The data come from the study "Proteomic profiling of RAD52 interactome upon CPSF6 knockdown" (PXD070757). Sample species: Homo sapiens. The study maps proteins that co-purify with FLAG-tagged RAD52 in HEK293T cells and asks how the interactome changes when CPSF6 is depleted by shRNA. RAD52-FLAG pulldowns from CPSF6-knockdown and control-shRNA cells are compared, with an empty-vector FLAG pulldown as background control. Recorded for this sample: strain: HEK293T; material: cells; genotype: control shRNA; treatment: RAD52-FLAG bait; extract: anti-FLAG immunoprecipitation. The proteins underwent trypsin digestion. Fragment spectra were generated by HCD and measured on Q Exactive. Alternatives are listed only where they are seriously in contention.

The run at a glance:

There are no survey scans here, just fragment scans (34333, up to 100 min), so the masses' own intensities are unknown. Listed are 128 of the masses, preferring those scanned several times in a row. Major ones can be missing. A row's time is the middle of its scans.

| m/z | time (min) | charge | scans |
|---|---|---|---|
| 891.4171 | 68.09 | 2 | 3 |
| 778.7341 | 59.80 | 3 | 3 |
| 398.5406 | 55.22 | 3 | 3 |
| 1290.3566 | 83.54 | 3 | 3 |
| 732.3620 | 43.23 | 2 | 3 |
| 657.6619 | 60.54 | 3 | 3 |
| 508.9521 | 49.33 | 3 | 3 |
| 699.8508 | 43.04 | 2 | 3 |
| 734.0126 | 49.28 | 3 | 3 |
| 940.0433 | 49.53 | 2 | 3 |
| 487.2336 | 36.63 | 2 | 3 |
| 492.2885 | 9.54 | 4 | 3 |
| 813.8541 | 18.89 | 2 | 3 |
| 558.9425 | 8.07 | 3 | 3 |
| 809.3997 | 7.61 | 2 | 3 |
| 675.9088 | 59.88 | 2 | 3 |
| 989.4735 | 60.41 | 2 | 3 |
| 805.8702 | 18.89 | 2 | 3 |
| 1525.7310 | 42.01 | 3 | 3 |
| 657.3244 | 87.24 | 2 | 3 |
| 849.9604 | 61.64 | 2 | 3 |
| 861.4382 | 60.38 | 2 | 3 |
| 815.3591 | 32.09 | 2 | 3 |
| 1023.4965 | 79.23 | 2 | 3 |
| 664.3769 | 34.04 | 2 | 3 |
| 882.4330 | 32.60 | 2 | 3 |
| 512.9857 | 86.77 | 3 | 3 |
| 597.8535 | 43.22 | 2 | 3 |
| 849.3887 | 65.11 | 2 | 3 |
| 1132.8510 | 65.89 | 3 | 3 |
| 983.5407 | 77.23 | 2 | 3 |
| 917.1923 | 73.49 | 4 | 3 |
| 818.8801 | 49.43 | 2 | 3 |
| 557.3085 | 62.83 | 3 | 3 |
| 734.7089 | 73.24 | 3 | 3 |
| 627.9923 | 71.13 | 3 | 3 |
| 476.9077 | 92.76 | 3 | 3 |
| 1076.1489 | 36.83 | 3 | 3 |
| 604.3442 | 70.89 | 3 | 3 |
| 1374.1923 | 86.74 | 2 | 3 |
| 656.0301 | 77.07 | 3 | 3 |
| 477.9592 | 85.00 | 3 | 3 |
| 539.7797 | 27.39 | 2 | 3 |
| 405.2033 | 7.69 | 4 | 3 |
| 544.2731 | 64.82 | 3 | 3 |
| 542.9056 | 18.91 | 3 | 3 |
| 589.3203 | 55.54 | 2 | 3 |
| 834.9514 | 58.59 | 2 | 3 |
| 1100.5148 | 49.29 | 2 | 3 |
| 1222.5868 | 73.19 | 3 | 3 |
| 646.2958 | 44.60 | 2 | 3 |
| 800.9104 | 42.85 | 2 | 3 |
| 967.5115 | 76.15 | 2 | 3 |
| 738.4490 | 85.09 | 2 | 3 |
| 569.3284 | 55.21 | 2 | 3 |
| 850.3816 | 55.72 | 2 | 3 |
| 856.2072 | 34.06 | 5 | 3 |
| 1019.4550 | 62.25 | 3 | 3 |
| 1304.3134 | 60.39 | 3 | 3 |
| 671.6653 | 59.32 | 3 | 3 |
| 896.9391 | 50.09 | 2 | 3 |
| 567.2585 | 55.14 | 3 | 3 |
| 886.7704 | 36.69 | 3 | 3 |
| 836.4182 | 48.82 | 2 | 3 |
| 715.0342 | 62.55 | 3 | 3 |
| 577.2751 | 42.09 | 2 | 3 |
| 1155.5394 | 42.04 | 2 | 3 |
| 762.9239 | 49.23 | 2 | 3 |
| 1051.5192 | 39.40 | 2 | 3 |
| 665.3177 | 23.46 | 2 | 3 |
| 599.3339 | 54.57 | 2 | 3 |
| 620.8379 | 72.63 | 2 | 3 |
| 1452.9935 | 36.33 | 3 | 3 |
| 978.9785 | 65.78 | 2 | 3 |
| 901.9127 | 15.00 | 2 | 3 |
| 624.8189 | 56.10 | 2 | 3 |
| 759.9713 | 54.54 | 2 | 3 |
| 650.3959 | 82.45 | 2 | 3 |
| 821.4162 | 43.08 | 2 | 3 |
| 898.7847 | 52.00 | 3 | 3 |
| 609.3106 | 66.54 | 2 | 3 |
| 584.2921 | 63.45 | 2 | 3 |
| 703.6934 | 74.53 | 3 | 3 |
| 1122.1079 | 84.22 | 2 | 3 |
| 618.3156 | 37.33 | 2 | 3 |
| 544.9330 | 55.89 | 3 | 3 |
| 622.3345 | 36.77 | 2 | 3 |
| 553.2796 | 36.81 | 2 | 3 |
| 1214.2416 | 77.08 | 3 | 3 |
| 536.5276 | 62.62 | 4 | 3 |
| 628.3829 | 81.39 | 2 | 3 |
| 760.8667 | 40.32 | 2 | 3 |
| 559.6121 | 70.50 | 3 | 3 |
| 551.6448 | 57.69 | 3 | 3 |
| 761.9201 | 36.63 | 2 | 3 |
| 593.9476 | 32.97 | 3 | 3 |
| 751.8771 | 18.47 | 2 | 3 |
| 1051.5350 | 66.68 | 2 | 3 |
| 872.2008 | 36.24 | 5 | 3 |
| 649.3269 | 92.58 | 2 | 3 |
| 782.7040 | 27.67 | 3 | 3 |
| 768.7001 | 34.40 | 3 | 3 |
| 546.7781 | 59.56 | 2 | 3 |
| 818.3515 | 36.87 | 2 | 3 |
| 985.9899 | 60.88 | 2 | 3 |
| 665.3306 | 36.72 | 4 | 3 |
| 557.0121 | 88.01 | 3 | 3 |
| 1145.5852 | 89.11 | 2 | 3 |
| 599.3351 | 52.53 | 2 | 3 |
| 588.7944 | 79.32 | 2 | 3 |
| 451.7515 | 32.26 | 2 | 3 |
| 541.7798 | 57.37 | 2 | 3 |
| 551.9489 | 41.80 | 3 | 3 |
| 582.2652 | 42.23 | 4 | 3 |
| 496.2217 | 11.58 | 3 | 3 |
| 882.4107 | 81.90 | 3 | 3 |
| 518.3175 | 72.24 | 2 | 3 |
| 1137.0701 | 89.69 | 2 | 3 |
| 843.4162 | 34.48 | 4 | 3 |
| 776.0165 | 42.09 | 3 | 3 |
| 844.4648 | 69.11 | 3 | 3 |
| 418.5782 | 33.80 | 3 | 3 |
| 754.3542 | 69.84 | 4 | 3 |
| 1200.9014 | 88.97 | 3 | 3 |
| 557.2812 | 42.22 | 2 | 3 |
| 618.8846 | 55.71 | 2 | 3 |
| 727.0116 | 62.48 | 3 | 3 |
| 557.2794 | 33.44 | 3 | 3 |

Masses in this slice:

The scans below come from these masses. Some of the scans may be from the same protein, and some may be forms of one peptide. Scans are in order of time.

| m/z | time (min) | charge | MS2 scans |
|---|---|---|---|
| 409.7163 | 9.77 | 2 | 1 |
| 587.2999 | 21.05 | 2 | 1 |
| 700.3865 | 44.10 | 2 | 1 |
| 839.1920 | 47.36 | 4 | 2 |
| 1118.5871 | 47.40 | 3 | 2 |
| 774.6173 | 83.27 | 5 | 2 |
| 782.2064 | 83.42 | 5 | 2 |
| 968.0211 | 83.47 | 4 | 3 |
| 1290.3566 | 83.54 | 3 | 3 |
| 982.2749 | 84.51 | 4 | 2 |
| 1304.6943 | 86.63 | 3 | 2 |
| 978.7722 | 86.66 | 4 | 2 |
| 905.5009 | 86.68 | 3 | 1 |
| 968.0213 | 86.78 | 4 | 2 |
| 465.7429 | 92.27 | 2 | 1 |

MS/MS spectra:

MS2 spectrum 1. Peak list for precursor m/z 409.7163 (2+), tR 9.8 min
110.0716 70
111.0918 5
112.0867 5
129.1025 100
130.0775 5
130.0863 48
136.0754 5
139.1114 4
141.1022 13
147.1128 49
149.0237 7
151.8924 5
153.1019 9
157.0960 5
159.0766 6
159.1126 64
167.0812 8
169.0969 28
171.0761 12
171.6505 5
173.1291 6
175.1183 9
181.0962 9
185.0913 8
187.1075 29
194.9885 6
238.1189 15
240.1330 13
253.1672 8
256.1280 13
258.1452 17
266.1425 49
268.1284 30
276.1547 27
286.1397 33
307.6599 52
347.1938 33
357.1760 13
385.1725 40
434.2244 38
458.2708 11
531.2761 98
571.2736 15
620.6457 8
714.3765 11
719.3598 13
Match: VSTPSAEK [0.99]
Protein: DNA repair protein RAD52 homolog (RAD52, P43351)
Matched peaks: y(1) +K = 147.1128; y(2) +E = 276.1547; y(3) +A = 347.1938; y(4) +S = 434.2244; y(5) +P = 531.2761; y(5) 2+ = 266.1425; y(7) +ST = 719.3598; b(2) +VS = 187.1075; y(1)-H2O = 129.1025; y(1)-NH3 = 130.0863; y(2)-H2O = 258.1452; y(6)-H2O 2+ = 307.6599; b(2)-H2O = 169.0969; a(2) = 159.1126; PS-CO internal = 157.0960; SA internal = 159.0766; PS-H2O internal = 167.0812; PS internal = 185.0913; PSA-H2O internal = 238.1189; PSA internal = 256.1280; STP-H2O internal = 268.1284; STP internal = 286.1397; TPSA internal = 357.1760; PSAE internal = 385.1725

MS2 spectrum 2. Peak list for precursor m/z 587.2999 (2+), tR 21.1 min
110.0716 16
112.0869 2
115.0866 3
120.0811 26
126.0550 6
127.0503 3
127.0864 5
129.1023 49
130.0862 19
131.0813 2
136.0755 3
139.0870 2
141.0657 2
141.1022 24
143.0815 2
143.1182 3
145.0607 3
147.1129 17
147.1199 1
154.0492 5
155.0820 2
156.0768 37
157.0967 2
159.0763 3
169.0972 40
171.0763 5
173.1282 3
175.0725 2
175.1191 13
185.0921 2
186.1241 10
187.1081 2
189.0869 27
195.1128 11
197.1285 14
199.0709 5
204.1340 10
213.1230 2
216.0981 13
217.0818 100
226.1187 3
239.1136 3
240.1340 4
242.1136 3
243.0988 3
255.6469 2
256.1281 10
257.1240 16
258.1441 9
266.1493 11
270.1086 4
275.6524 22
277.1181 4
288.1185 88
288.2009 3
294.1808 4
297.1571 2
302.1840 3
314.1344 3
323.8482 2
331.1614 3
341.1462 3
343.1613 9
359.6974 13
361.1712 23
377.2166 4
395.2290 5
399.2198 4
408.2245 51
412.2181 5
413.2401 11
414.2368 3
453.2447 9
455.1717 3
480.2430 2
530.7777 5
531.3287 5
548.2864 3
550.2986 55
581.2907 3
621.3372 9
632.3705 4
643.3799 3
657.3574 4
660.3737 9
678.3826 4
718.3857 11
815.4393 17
Match: SEAAPPAPPVTH [0.99]
Protein: DNA repair protein RAD52 homolog (RAD52, P43351)
Matched peaks: y(1) +H = 156.0768; y(2) +T = 257.1240; y(4) +PV = 453.2447; y(5) +P = 550.2986; y(6) +A = 621.3372; y(7) +P = 718.3857; y(7) 2+ = 359.6974; y(8) +P = 815.4393; y(8) 2+ = 408.2245; b(2) +SE = 217.0818; b(3) +A = 288.1185; y(2)-H2O = 239.1136; y(8)-H2O 2+ = 399.2198; b(2)-H2O = 199.0709; b(3)-H2O = 270.1086; b(4)-H2O = 341.1462; a(2) = 189.0869; AA-CO internal = 115.0866; AP-CO internal = 141.1022; AA internal = 143.0815; AP internal = 169.0972; PP internal = 195.1128; PV internal = 197.1285; AAP internal = 240.1340; APP internal = 266.1493; PPV internal = 294.1808; PPVT internal = 395.2290; Imm-H = 110.0716

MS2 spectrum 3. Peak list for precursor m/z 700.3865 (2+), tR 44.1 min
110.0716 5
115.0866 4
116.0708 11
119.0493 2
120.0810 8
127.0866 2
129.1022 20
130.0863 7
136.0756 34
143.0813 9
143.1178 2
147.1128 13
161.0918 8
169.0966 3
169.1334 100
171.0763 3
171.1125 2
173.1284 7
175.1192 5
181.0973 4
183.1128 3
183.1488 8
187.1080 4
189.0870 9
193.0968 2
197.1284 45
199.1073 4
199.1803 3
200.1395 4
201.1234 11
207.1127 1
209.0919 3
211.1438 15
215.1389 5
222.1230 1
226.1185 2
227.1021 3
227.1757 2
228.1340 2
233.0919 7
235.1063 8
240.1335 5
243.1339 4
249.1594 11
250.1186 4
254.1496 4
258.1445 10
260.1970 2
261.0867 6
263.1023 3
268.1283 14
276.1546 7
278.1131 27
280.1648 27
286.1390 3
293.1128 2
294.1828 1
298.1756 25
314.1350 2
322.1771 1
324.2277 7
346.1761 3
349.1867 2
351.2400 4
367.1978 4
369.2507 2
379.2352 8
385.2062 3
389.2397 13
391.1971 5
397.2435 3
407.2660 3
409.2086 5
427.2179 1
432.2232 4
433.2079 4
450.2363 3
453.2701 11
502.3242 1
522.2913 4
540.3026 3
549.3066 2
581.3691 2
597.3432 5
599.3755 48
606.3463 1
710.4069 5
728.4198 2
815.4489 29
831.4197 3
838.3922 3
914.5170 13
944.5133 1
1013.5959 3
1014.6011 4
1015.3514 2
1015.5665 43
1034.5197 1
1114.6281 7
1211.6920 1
Match: STPVTVSEPLLEK [0.99]
Protein: DNA repair protein RAD52 homolog (RAD52, P43351)
Matched peaks: y(1) +K = 147.1128; y(2) +E = 276.1546; y(3) +L = 389.2397; y(4) +L = 502.3242; y(5) +P = 599.3755; y(6) +E = 728.4198; y(7) +S = 815.4489; y(8) +V = 914.5170; y(9) +T = 1015.5665; y(10) +V = 1114.6281; y(11) +P = 1211.6920; y(11) 2+ = 606.3463; b(2) +ST = 189.0870; b(3) +P = 286.1390; b(4) +V = 385.2062; y(1)-H2O = 129.1022; y(1)-NH3 = 130.0863; y(5)-H2O = 581.3691; y(6)-H2O = 710.4069; y(10)-NH3 2+ = 549.3066; y(11)-H2O 2+ = 597.3432; b(2)-H2O = 171.0763; b(3)-H2O = 268.1283; b(4)-H2O = 367.1978; a(2) = 161.0918; a(3) = 258.1445; TPV-H2O internal = 280.1648; TPV internal = 298.1756; SEP internal = 314.1350; PLL internal = 324.2277; PVTV internal = 397.2435; SEPL internal = 427.2179; EPLL internal = 453.2701

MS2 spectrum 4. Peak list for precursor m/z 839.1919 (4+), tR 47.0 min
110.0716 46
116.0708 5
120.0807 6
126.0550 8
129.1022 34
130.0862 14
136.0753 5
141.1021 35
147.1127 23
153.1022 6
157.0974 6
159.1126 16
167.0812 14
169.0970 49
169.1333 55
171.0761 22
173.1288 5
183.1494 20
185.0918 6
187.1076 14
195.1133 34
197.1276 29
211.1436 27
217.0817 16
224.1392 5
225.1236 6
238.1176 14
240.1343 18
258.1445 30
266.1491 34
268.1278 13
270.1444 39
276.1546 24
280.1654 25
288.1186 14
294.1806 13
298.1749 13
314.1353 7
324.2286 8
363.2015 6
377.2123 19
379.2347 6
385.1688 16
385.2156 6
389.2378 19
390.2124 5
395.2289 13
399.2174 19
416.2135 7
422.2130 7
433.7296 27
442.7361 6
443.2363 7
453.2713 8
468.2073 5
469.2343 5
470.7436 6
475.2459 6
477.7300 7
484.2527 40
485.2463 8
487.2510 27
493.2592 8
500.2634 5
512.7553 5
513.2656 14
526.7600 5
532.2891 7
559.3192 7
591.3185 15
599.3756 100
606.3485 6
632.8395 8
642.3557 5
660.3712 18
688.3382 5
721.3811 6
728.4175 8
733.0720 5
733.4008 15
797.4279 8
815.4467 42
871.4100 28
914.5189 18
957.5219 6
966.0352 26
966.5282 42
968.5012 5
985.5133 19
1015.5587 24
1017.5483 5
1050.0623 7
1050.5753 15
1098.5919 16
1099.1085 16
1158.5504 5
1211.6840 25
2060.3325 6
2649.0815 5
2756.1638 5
Against scan 3, the neutral mass is about 1953.98 Da heavier. The peaks in common include scan 3's y(3), y(5), y(6), y(7), y(8), y(9), y(11) and y(11) 2+.
Match: VSTPSAEKSEAAPPAPPVTHSTPVTVSEPLLEK [0.90]
Protein: DNA repair protein RAD52 homolog (RAD52, P43351)
Matched peaks: y(1) +K = 147.1127; y(2) +E = 276.1546; y(3) +L = 389.2378; y(5) +PL = 599.3756; y(6) +E = 728.4175; y(7) +S = 815.4467; y(8) +V = 914.5189; y(9) +T = 1015.5587; y(11) +PV = 1211.6840; y(11) 2+ = 606.3485; y(18) 2+ = 966.0352; y(20) 2+ +PA = 1050.0623; y(21) 2+ +P = 1098.5919; b(2) +VS = 187.1076; b(12) = 1158.5504; y(1)-H2O = 129.1022; y(1)-NH3 = 130.0862; y(2)-H2O = 258.1445; y(7)-H2O = 797.4279; y(7)-H2O 2+ = 399.2174; y(18)-NH3 2+ = 957.5219; b(2)-H2O = 169.0970; b(3)-H2O = 270.1444; a(2) = 159.1126; AAP internal = 240.1343; APP internal = 266.1491; PVT-H2O internal = 280.1654; SAE internal = 288.1186; PPV internal = 294.1806; PVT internal = 298.1749; SEP internal = 314.1353; PLL internal = 324.2286; PPAP internal = 363.2015; PSAE internal = 385.1688; PPVT internal = 395.2289; SAEK internal = 416.2135; EPLL internal = 453.2713; PSAEK internal = 513.2656; PPVTH internal = 532.2891; PPAPPV internal = 559.3192; Imm-H = 110.0716; y(18) 2+ 13C = 966.5282

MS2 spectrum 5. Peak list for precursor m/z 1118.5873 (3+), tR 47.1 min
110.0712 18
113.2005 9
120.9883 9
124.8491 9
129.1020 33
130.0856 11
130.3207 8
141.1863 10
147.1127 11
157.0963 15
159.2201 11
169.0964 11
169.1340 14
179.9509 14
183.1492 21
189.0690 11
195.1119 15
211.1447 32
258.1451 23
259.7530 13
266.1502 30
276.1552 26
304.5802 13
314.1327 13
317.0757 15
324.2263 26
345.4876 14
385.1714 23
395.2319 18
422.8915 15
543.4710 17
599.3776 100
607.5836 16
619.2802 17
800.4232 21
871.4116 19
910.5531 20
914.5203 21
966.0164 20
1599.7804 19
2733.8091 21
Same neutral mass as scan 4, at another charge and at about the same time. Recurring here: scan 4's y(1), y(2), y(5) and y(8).
Match: VSTPSAEKSEAAPPAPPVTHSTPVTVSEPLLEK [0.60]
Protein: DNA repair protein RAD52 homolog (RAD52, P43351), if the peptide is right
Matched peaks: y(1) +K = 147.1127; y(2) +E = 276.1552; y(5) +PLL = 599.3776; y(8) +VSE = 914.5203; y(1)-H2O = 129.1020; y(1)-NH3 = 130.0856; y(2)-H2O = 258.1451; b(2)-H2O = 169.0964; APP internal = 266.1502; SEP internal = 314.1327; PLL internal = 324.2263; PSAE internal = 385.1714; PPVT internal = 395.2319; Imm-H = 110.0712

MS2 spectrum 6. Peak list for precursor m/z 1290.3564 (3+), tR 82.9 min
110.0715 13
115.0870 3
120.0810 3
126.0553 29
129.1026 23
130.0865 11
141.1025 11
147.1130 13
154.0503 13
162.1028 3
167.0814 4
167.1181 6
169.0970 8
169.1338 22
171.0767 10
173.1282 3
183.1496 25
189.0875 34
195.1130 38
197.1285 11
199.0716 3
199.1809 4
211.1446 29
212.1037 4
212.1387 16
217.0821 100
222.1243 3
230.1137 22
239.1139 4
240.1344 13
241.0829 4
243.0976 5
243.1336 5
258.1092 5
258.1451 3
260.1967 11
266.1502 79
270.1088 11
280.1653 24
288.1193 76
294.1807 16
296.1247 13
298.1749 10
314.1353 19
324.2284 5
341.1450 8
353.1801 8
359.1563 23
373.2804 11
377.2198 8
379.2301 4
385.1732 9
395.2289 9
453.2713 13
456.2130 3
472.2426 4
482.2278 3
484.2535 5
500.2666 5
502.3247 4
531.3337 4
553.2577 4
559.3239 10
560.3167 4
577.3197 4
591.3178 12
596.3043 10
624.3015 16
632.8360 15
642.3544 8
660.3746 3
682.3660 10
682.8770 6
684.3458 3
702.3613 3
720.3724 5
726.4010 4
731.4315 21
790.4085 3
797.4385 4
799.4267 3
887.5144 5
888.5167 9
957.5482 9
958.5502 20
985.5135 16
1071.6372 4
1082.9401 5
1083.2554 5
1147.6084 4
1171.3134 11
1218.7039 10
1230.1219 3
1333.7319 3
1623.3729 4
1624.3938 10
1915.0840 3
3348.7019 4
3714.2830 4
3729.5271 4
Match: SEAAPPAPPVTHSTPVTVSEPLLEKDFLAGVTQELIK [0.90]
Protein: DNA repair protein RAD52 homolog (RAD52, P43351)
Matched peaks: y(1) +K = 147.1130; y(2) +I = 260.1967; y(3) +L = 373.2804; y(4) +E = 502.3247; y(6) +TQ = 731.4315; y(8) +GV = 887.5144; y(9) +A = 958.5502; y(10) +L = 1071.6372; y(11) +F = 1218.7039; y(12) +D = 1333.7319; y(17) 2+ = 957.5482; y(30) 2+ = 1623.3729; b(2) +SE = 217.0821; b(3) +A = 288.1193; b(4) +A = 359.1563; b(5) +P = 456.2130; b(6) +P = 553.2577; b(7) +A = 624.3015; y(1)-H2O = 129.1026; y(1)-NH3 = 130.0865; b(2)-H2O = 199.0716; b(3)-H2O = 270.1088; b(4)-H2O = 341.1450; a(2) = 189.0875; a(7) = 596.3043; AAP internal = 240.1344; GVT internal = 258.1451; APP internal = 266.1502; PVT-H2O internal = 280.1653; PPV internal = 294.1807; SEP-H2O internal = 296.1247; PVT internal = 298.1749; SEP internal = 314.1353; PLL internal = 324.2284; PPVT internal = 395.2289; EPLL internal = 453.2713; TQEL internal = 472.2426; PPAPPV internal = 559.3239; Imm-H = 110.0715; Imm-F = 120.0810

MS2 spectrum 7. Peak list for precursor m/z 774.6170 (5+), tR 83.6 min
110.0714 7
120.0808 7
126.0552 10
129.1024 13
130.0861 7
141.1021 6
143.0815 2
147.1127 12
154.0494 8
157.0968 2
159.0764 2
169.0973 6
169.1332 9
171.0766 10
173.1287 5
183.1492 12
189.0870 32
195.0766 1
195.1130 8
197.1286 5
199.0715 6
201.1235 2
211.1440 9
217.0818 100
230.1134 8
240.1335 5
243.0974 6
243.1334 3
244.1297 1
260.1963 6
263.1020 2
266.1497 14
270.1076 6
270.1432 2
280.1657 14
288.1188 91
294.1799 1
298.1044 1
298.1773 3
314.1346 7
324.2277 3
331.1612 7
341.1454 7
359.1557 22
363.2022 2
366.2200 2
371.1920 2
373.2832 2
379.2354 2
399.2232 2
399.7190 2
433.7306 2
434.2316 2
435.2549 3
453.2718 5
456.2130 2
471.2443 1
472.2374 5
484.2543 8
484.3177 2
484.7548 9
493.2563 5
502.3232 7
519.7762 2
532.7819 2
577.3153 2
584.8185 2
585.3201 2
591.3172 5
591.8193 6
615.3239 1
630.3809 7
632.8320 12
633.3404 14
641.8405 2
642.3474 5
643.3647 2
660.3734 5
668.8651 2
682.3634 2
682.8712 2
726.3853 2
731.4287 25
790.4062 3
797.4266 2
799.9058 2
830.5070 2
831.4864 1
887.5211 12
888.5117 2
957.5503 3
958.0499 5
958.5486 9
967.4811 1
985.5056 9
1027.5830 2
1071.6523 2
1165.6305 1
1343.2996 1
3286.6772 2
Same neutral mass as scan 6, at another charge. Shared peaks include scan 6's y(1), y(2), y(3), y(4), y(6), y(8), y(9) and y(17) 2+.
Match: SEAAPPAPPVTHSTPVTVSEPLLEKDFLAGVTQELIK [0.90]
Protein: DNA repair protein RAD52 homolog (RAD52, P43351)
Matched peaks: y(1) +K = 147.1127; y(2) +I = 260.1963; y(3) +L = 373.2832; y(4) +E = 502.3232; y(5) +Q = 630.3809; y(6) +T = 731.4287; y(6) 2+ = 366.2200; y(8) +GV = 887.5211; y(9) +A = 958.5486; y(17) 2+ = 957.5503; b(2) +SE = 217.0818; b(3) +A = 288.1188; b(4) +A = 359.1557; b(5) +P = 456.2130; y(1)-H2O = 129.1024; y(1)-NH3 = 130.0861; y(4)-H2O = 484.3177; y(8)-H2O 2+ = 435.2549; b(2)-H2O = 199.0715; b(3)-H2O = 270.1076; b(4)-H2O = 341.1454; a(2) = 189.0870; a(4) = 331.1612; AP-CO internal = 141.1021; AA internal = 143.0815; GV internal = 157.0968; AP internal = 169.0973; PV-CO internal = 169.1332; VT-CO internal = 173.1287; PL-CO internal = 183.1492; PP internal = 195.1130; PV internal = 197.1286; VT internal = 201.1235; PL internal = 211.1440; TQ internal = 230.1134; AAP internal = 240.1335; LE internal = 243.1334; KD internal = 244.1297; DF internal = 263.1020; APP internal = 266.1497; PVT-H2O internal = 280.1657; PPV internal = 294.1799; PVT internal = 298.1773; SEP internal = 314.1346; PLL internal = 324.2277; PPAP internal = 363.2022; QEL internal = 371.1920; TPVT internal = 399.2232; EPLL internal = 453.2718; TQEL internal = 472.2374; Imm-H = 110.0714; Imm-F = 120.0808; y(17) 2+ 13C = 958.0499

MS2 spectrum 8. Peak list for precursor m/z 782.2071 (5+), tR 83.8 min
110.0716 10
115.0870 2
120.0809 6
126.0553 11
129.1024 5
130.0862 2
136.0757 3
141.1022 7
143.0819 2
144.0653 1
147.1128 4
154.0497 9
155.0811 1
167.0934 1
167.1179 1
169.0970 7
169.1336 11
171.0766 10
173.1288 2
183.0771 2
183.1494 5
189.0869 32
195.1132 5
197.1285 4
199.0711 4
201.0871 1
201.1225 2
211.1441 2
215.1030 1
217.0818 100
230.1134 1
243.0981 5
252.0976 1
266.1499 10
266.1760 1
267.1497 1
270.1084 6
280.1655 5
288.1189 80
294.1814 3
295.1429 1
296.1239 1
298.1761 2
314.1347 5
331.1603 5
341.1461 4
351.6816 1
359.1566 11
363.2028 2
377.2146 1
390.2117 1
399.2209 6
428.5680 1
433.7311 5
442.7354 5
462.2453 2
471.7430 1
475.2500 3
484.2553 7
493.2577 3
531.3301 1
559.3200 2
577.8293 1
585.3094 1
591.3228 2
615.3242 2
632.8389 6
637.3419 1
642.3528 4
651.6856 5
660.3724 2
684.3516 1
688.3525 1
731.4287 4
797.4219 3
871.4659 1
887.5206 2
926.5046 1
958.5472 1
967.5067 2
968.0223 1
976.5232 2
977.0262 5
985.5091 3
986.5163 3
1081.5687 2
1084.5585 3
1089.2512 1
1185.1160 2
Match: SEAAPPAPPVTHSTPVTVSEPLLEKDFLAGVTQELIK with a calcium ion in place of two protons (+37.947 Da) (unlocalised) [0.40]
Protein: DNA repair protein RAD52 homolog (RAD52, P43351), if the peptide is right
Matched peaks: y(1) +K = 147.1128; y(6) = 731.4287; y(8) +GV = 887.5206; y(17) 2+ = 976.5232; y(19) 2+ +SE = 1084.5585; b(2) +SE = 217.0818; b(3) +A = 288.1189; b(4) +A = 359.1566; y(1)-H2O = 129.1024; y(1)-NH3 = 130.0862; b(2)-H2O = 199.0711; b(3)-H2O = 270.1084; b(4)-H2O = 341.1461; a(2) = 189.0869; a(4) = 331.1603; AA-CO internal = 115.0870; AP-CO internal = 141.1022; AA internal = 143.0819; PP-CO internal = 167.1179; AP internal = 169.0970; PV-CO internal = 169.1336; VT-CO internal = 173.1288; EA-H2O internal = 183.0771; PL-CO internal = 183.1494; PP internal = 195.1132; PV internal = 197.1285; EA internal = 201.0871; VT internal = 201.1225; PL internal = 211.1441; TQ internal = 230.1134; APP internal = 266.1499; PVT-H2O internal = 280.1655; PPV internal = 294.1814; SEP-H2O internal = 296.1239; PVT internal = 298.1761; SEP internal = 314.1347; PPAP internal = 363.2028; TPVT internal = 399.2209; PPAPPV internal = 559.3200; Imm-H = 110.0716; Imm-F = 120.0809

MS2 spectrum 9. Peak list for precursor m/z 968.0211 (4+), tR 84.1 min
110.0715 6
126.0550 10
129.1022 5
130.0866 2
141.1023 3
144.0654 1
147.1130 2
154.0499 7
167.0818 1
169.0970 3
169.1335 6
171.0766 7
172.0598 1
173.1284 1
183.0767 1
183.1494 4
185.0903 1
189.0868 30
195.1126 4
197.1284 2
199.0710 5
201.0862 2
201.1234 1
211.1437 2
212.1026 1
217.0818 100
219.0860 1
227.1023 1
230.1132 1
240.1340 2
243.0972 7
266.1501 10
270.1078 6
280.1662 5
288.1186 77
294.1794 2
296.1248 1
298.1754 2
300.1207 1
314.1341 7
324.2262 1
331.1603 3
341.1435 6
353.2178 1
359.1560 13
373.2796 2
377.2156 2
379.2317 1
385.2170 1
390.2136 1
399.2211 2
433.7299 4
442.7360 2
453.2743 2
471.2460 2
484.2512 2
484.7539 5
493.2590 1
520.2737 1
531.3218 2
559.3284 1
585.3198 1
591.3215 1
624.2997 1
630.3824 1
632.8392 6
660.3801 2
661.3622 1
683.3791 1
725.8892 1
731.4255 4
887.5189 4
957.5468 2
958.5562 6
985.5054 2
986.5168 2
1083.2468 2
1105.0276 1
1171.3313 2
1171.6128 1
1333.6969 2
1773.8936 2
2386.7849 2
The same neutral mass as scan 7, in a different charge state. Recurring here: that scan's b(4), y(1), y(3), y(5), y(6), y(8), y(9) and y(17) 2+.
Match: SEAAPPAPPVTHSTPVTVSEPLLEKDFLAGVTQELIK [0.90]
Protein: DNA repair protein RAD52 homolog (RAD52, P43351)
Matched peaks: y(1) +K = 147.1130; y(3) +LI = 373.2796; y(5) +QE = 630.3824; y(6) +T = 731.4255; y(8) +GV = 887.5189; y(9) +A = 958.5562; y(17) 2+ = 957.5468; b(2) +SE = 217.0818; b(3) +A = 288.1186; b(4) +A = 359.1560; b(7) +PPA = 624.2997; y(1)-H2O = 129.1022; y(1)-NH3 = 130.0866; b(2)-H2O = 199.0710; b(3)-H2O = 270.1078; b(4)-H2O = 341.1435; a(2) = 189.0868; a(4) = 331.1603; AP-CO internal = 141.1023; AP internal = 169.0970; PV-CO internal = 169.1335; VT-CO internal = 173.1284; EA-H2O internal = 183.0767; PL-CO internal = 183.1494; PP internal = 195.1126; PV internal = 197.1284; EA internal = 201.0862; VT internal = 201.1234; PL internal = 211.1437; TQ-H2O internal = 212.1026; EP internal = 227.1023; TQ internal = 230.1132; AAP internal = 240.1340; APP internal = 266.1501; PVT-H2O internal = 280.1662; PPV internal = 294.1794; SEP-H2O internal = 296.1248; PVT internal = 298.1754; SEP internal = 314.1341; PLL internal = 324.2262; TPVT internal = 399.2211; Imm-H = 110.0715

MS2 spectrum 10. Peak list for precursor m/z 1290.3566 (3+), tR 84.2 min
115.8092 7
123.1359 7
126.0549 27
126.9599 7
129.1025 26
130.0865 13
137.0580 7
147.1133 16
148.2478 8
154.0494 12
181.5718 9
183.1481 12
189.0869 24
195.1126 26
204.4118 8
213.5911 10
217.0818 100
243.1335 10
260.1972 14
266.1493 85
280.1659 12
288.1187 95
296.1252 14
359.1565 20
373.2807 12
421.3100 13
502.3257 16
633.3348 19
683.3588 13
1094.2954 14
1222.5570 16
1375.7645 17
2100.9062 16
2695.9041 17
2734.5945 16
Same precursor as scan 6. Recurring here: scan 6's b(2), b(3), b(4), y(1), y(2), y(3) and y(4).
Match: SEAAPPAPPVTHSTPVTVSEPLLEKDFLAGVTQELIK [0.60]
Protein: DNA repair protein RAD52 homolog (RAD52, P43351), if the peptide is right
Matched peaks: y(1) +K = 147.1133; y(2) +I = 260.1972; y(3) +L = 373.2807; y(4) +E = 502.3257; b(2) +SE = 217.0818; b(3) +A = 288.1187; b(4) +A = 359.1565; y(1)-H2O = 129.1025; y(1)-NH3 = 130.0865; a(2) = 189.0869; PP internal = 195.1126; LE internal = 243.1335; APP internal = 266.1493

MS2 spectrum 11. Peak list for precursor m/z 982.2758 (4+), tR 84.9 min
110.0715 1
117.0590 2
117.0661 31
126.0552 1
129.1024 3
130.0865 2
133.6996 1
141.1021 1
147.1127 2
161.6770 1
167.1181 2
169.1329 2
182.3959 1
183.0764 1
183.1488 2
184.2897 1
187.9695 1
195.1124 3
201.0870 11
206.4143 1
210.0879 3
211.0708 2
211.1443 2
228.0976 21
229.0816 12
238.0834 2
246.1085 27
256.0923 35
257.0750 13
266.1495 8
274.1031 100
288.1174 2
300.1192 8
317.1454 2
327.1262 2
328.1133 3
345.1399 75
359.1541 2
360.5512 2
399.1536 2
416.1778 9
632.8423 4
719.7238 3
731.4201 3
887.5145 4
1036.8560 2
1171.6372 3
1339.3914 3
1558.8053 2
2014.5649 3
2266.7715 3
Match: [+57.0215]-SEAAPPAPPVTHSTPVTVSEPLLEKDFLAGVTQELIK [0.35]
Protein: DNA repair protein RAD52 homolog (RAD52, P43351), if the peptide is right
Matched peaks: y(1) +K = 147.1127; y(8) = 887.5145; b(2) +[+57.0215]-SE = 274.1031; b(3) +A = 345.1399; b(4) +A = 416.1778; y(1)-H2O = 129.1024; y(1)-NH3 = 130.0865; b(2)-H2O = 256.0923; b(3)-H2O = 327.1262; a(1) = 117.0661; a(2) = 246.1085; a(3) = 317.1454; PP-CO internal = 167.1181; EA-H2O internal = 183.0764; PL-CO internal = 183.1488; PP internal = 195.1124; EA internal = 201.0870; PL internal = 211.1443; APP internal = 266.1495; TQE internal = 359.1541; Imm-H = 110.0715

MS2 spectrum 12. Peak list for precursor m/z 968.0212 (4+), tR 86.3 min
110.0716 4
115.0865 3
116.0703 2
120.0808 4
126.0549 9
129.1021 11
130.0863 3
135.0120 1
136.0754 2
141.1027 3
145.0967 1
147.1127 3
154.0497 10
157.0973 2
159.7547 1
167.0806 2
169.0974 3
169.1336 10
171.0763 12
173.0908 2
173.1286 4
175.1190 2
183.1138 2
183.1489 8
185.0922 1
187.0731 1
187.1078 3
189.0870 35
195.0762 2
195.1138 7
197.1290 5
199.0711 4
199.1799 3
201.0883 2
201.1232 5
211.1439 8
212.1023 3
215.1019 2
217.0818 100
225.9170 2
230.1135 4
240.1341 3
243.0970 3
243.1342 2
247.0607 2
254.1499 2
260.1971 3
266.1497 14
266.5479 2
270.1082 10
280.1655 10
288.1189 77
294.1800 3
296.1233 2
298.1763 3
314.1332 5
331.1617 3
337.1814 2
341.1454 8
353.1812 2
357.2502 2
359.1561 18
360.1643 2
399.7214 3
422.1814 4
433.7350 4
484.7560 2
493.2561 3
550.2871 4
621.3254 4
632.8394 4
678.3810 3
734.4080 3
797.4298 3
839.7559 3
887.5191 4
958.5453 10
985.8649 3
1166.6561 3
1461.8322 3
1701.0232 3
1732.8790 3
Same precursor as scan 9, but 2 min later. Recurring here: that scan's b(2), b(3), b(4), y(1) and y(8).
Match: SEAAPPAPPVTHSTPVTVSEPLLEKDFLAGVTQELIK [0.60]
Protein: DNA repair protein RAD52 homolog (RAD52, P43351), if the peptide is right
Matched peaks: y(1) +K = 147.1127; y(2) +I = 260.1971; y(8) = 887.5191; y(13) = 1461.8322; b(2) +SE = 217.0818; b(3) +A = 288.1189; b(4) +A = 359.1561; y(1)-H2O = 129.1021; y(1)-NH3 = 130.0863; b(2)-H2O = 199.0711; b(3)-H2O = 270.1082; b(4)-H2O = 341.1454; a(2) = 189.0870; a(4) = 331.1617; AP-CO internal = 141.1027; GV internal = 157.0973; AP internal = 169.0974; PV-CO internal = 169.1336; EA-CO internal = 173.0908; VT-CO internal = 173.1286; VT-H2O internal = 183.1138; PL-CO internal = 183.1489; VS internal = 187.1078; PP internal = 195.1138; PV internal = 197.1290; EA internal = 201.0883; VT internal = 201.1232; PL internal = 211.1439; TQ-H2O internal = 212.1023; TQ internal = 230.1135; AAP internal = 240.1341; LE internal = 243.1342; APP internal = 266.1497; PVT-H2O internal = 280.1655; PPV internal = 294.1800; SEP-H2O internal = 296.1233; PVT internal = 298.1763; SEP internal = 314.1332; Imm-H = 110.0716; Imm-F = 120.0808

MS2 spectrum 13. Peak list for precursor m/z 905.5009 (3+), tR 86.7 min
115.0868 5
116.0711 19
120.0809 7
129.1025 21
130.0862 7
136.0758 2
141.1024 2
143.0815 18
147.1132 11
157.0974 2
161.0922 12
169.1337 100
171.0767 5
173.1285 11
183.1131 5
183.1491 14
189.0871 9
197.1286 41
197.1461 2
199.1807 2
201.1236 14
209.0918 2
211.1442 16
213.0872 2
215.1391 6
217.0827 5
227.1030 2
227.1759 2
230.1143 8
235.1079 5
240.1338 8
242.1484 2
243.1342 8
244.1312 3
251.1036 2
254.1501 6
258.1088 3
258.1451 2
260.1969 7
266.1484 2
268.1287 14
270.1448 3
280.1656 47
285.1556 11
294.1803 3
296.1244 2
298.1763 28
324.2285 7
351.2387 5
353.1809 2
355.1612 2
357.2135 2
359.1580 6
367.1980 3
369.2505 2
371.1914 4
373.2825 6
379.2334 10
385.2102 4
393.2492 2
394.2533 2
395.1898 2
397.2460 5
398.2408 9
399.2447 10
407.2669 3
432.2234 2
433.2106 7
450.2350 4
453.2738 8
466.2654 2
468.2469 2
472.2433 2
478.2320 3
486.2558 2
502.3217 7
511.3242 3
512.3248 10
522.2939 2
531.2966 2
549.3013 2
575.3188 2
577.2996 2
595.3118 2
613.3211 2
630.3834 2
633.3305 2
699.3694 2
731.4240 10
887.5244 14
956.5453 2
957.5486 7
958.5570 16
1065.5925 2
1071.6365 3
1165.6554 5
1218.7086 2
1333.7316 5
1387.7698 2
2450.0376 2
Relative to scan 6, this peptide measures about 1154.57 Da lighter. Recurring here: scan 6's y(4), y(6), y(8), y(9), y(10), y(11), y(12) and y(17) 2+.
Match: STPVTVSEPLLEKDFLAGVTQELIK [0.99]
Protein: DNA repair protein RAD52 homolog (RAD52, P43351)
Matched peaks: y(1) +K = 147.1132; y(2) +I = 260.1969; y(3) +L = 373.2825; y(4) +E = 502.3217; y(5) +Q = 630.3834; y(6) +T = 731.4240; y(8) +GV = 887.5244; y(9) +A = 958.5570; y(10) +L = 1071.6365; y(11) +F = 1218.7086; y(12) +D = 1333.7316; y(17) 2+ = 957.5486; y(19) 2+ +SE = 1065.5925; y(21) 2+ +TV = 1165.6554; b(2) +ST = 189.0871; b(4) +PV = 385.2102; b(5) +T = 486.2558; y(1)-H2O = 129.1025; y(1)-NH3 = 130.0862; y(6)-H2O 2+ = 357.2135; b(2)-H2O = 171.0767; b(3)-H2O = 268.1287; b(4)-H2O = 367.1980; b(5)-H2O = 468.2469; a(2) = 161.0922; a(3) = 258.1451; LAG internal = 242.1484; TPV-H2O internal = 280.1656; TPV internal = 298.1763; PLL internal = 324.2285; QEL-H2O internal = 353.1809; TQE internal = 359.1580; QEL internal = 371.1914; PVTV internal = 397.2460; EPLL internal = 453.2738; TQEL internal = 472.2433; PVTVSE internal = 613.3211; Imm-F = 120.0809

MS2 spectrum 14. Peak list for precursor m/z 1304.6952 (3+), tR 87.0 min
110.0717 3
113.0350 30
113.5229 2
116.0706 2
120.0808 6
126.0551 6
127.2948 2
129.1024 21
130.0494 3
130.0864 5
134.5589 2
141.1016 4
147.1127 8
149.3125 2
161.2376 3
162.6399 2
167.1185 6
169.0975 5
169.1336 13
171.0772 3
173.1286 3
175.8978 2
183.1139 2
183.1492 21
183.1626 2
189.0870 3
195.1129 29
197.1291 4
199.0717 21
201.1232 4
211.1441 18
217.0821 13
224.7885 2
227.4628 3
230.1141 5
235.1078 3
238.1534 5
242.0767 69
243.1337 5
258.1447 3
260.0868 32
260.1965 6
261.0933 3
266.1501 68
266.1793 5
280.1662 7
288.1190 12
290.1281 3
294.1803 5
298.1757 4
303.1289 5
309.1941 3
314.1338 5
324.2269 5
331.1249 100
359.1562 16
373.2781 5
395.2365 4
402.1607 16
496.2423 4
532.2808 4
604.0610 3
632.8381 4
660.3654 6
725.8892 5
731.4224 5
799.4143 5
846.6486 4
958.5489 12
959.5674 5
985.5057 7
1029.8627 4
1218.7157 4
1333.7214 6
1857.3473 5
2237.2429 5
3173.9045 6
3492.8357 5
Match: [+43.0058]-SEAAPPAPPVTHSTPVTVSEPLLEKDFLAGVTQELIK [0.40]
Protein: DNA repair protein RAD52 homolog (RAD52, P43351), if the peptide is right
Matched peaks: y(1) +K = 147.1127; y(2) +I = 260.1965; y(3) +L = 373.2781; y(6) +TQE = 731.4224; y(9) +AGV = 958.5489; y(11) +FL = 1218.7157; y(12) +D = 1333.7214; b(2) +[+43.0058]-SE = 260.0868; b(3) +A = 331.1249; b(4) +A = 402.1607; y(1)-H2O = 129.1024; y(1)-NH3 = 130.0864; y(33)-H2O = 3492.8357; b(2)-H2O = 242.0767; a(3) = 303.1289; GVT internal = 258.1447; APP internal = 266.1501; PVT-H2O internal = 280.1662; PPV internal = 294.1803; PVT internal = 298.1757; SEP internal = 314.1338; PLL internal = 324.2269; TQE internal = 359.1562; Imm-H = 110.0717; Imm-F = 120.0808

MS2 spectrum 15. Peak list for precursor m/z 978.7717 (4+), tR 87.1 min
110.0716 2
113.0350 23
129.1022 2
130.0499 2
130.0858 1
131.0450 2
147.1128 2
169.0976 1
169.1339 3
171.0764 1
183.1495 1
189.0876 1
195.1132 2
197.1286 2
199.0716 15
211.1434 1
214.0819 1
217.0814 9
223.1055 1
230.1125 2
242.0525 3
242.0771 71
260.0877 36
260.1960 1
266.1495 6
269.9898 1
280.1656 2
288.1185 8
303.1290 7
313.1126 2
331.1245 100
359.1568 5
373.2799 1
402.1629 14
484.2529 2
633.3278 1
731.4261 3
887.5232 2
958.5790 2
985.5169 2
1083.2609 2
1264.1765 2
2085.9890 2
Match: [+43.0058]-SEAAPPAPPVTHSTPVTVSEPLLEKDFLAGVTQELIK [0.40]
Protein: DNA repair protein RAD52 homolog (RAD52, P43351), if the peptide is right
Matched peaks: y(1) +K = 147.1128; y(2) +I = 260.1960; y(3) +L = 373.2799; y(6) +TQE = 731.4261; y(8) +GV = 887.5232; b(1) +[+43.0058]-S = 131.0450; b(2) +E = 260.0877; b(3) +A = 331.1245; b(4) +A = 402.1629; b(28) 3+ = 985.5169; y(1)-H2O = 129.1022; y(1)-NH3 = 130.0858; b(2)-H2O = 242.0771; b(3)-H2O = 313.1126; a(3) = 303.1290; AP internal = 169.0976; PV-CO internal = 169.1339; ST-H2O internal = 171.0764; PL-CO internal = 183.1495; ST internal = 189.0876; PP internal = 195.1132; PV internal = 197.1286; SE-H2O internal = 199.0716; PL internal = 211.1434; SE internal = 217.0814; TQ internal = 230.1125; APP internal = 266.1495; TQE internal = 359.1568; Imm-H = 110.0716

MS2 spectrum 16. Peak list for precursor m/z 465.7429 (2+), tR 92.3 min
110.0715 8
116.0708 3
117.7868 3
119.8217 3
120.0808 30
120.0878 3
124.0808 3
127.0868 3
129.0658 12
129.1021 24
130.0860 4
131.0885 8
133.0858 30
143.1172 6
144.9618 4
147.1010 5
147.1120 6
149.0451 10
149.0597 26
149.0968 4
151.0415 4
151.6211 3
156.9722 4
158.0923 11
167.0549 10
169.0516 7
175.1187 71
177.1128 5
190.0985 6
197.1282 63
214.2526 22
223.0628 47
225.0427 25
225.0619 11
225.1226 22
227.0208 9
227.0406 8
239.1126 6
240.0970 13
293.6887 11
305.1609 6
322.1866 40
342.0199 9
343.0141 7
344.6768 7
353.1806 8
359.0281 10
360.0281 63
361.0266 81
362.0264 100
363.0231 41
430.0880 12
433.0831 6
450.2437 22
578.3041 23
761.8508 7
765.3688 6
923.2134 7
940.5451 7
Match: [-17.0265]-QLQQQFR [0.99]
Protein: DNA repair protein RAD52 homolog (RAD52, P43351)
Matched peaks: y(1) +R = 175.1187; y(2) +F = 322.1866; y(3) +Q = 450.2437; y(4) +Q = 578.3041; b(2) +[-17.0265]-QL = 225.1226; b(3) +Q = 353.1806; y(1)-NH3 = 158.0923; y(2)-NH3 = 305.1609; a(2) = 197.1282; Imm-F = 120.0808

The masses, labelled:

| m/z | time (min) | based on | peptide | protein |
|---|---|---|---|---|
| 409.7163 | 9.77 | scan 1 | VSTPSAEK | RAD52 |
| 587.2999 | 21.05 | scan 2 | SEAAPPAPPVTH | RAD52 |
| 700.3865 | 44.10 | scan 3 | STPVTVSEPLLEK | RAD52 |
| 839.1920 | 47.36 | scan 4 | VSTPSAEKSEAAPPAPPVTHSTPVTVSEPLLEK | RAD52 |
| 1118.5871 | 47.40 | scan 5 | VSTPSAEKSEAAPPAPPVTHSTPVTVSEPLLEK (uncertain) | RAD52, if the peptide is right |
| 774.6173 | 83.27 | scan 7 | SEAAPPAPPVTHSTPVTVSEPLLEKDFLAGVTQELIK | RAD52 |
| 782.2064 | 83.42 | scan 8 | SEAAPPAPPVTHSTPVTVSEPLLEKDFLAGVTQELIK with a calcium ion in place of two protons (+37.947 Da) (unlocalised) (only a guess) | RAD52, if the peptide is right |
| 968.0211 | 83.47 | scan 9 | SEAAPPAPPVTHSTPVTVSEPLLEKDFLAGVTQELIK | RAD52 |
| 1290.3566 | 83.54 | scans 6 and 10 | SEAAPPAPPVTHSTPVTVSEPLLEKDFLAGVTQELIK | RAD52 |
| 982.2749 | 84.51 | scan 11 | [+57.0215]-SEAAPPAPPVTHSTPVTVSEPLLEKDFLAGVTQELIK (only a guess) | RAD52, if the peptide is right |
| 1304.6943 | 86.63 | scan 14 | [+43.0058]-SEAAPPAPPVTHSTPVTVSEPLLEKDFLAGVTQELIK (only a guess) | RAD52, if the peptide is right |
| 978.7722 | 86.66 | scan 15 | [+43.0058]-SEAAPPAPPVTHSTPVTVSEPLLEKDFLAGVTQELIK (only a guess) | RAD52, if the peptide is right |
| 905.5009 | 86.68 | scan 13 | STPVTVSEPLLEKDFLAGVTQELIK | RAD52 |
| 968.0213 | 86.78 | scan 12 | SEAAPPAPPVTHSTPVTVSEPLLEKDFLAGVTQELIK (uncertain) | RAD52, if the peptide is right |
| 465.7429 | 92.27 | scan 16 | [-17.0265]-QLQQQFR | RAD52 |

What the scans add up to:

- Scans 1, 2, 3, 4, 6, 7, 9, 13 and 16: 7 peptides of DNA repair protein RAD52 homolog (RAD52, P43351). These scans cover residues 263-269 and 279-323 of its 418 residues. Scans 5, 8, 10, 11, 12, 14 and 15 may belong here too.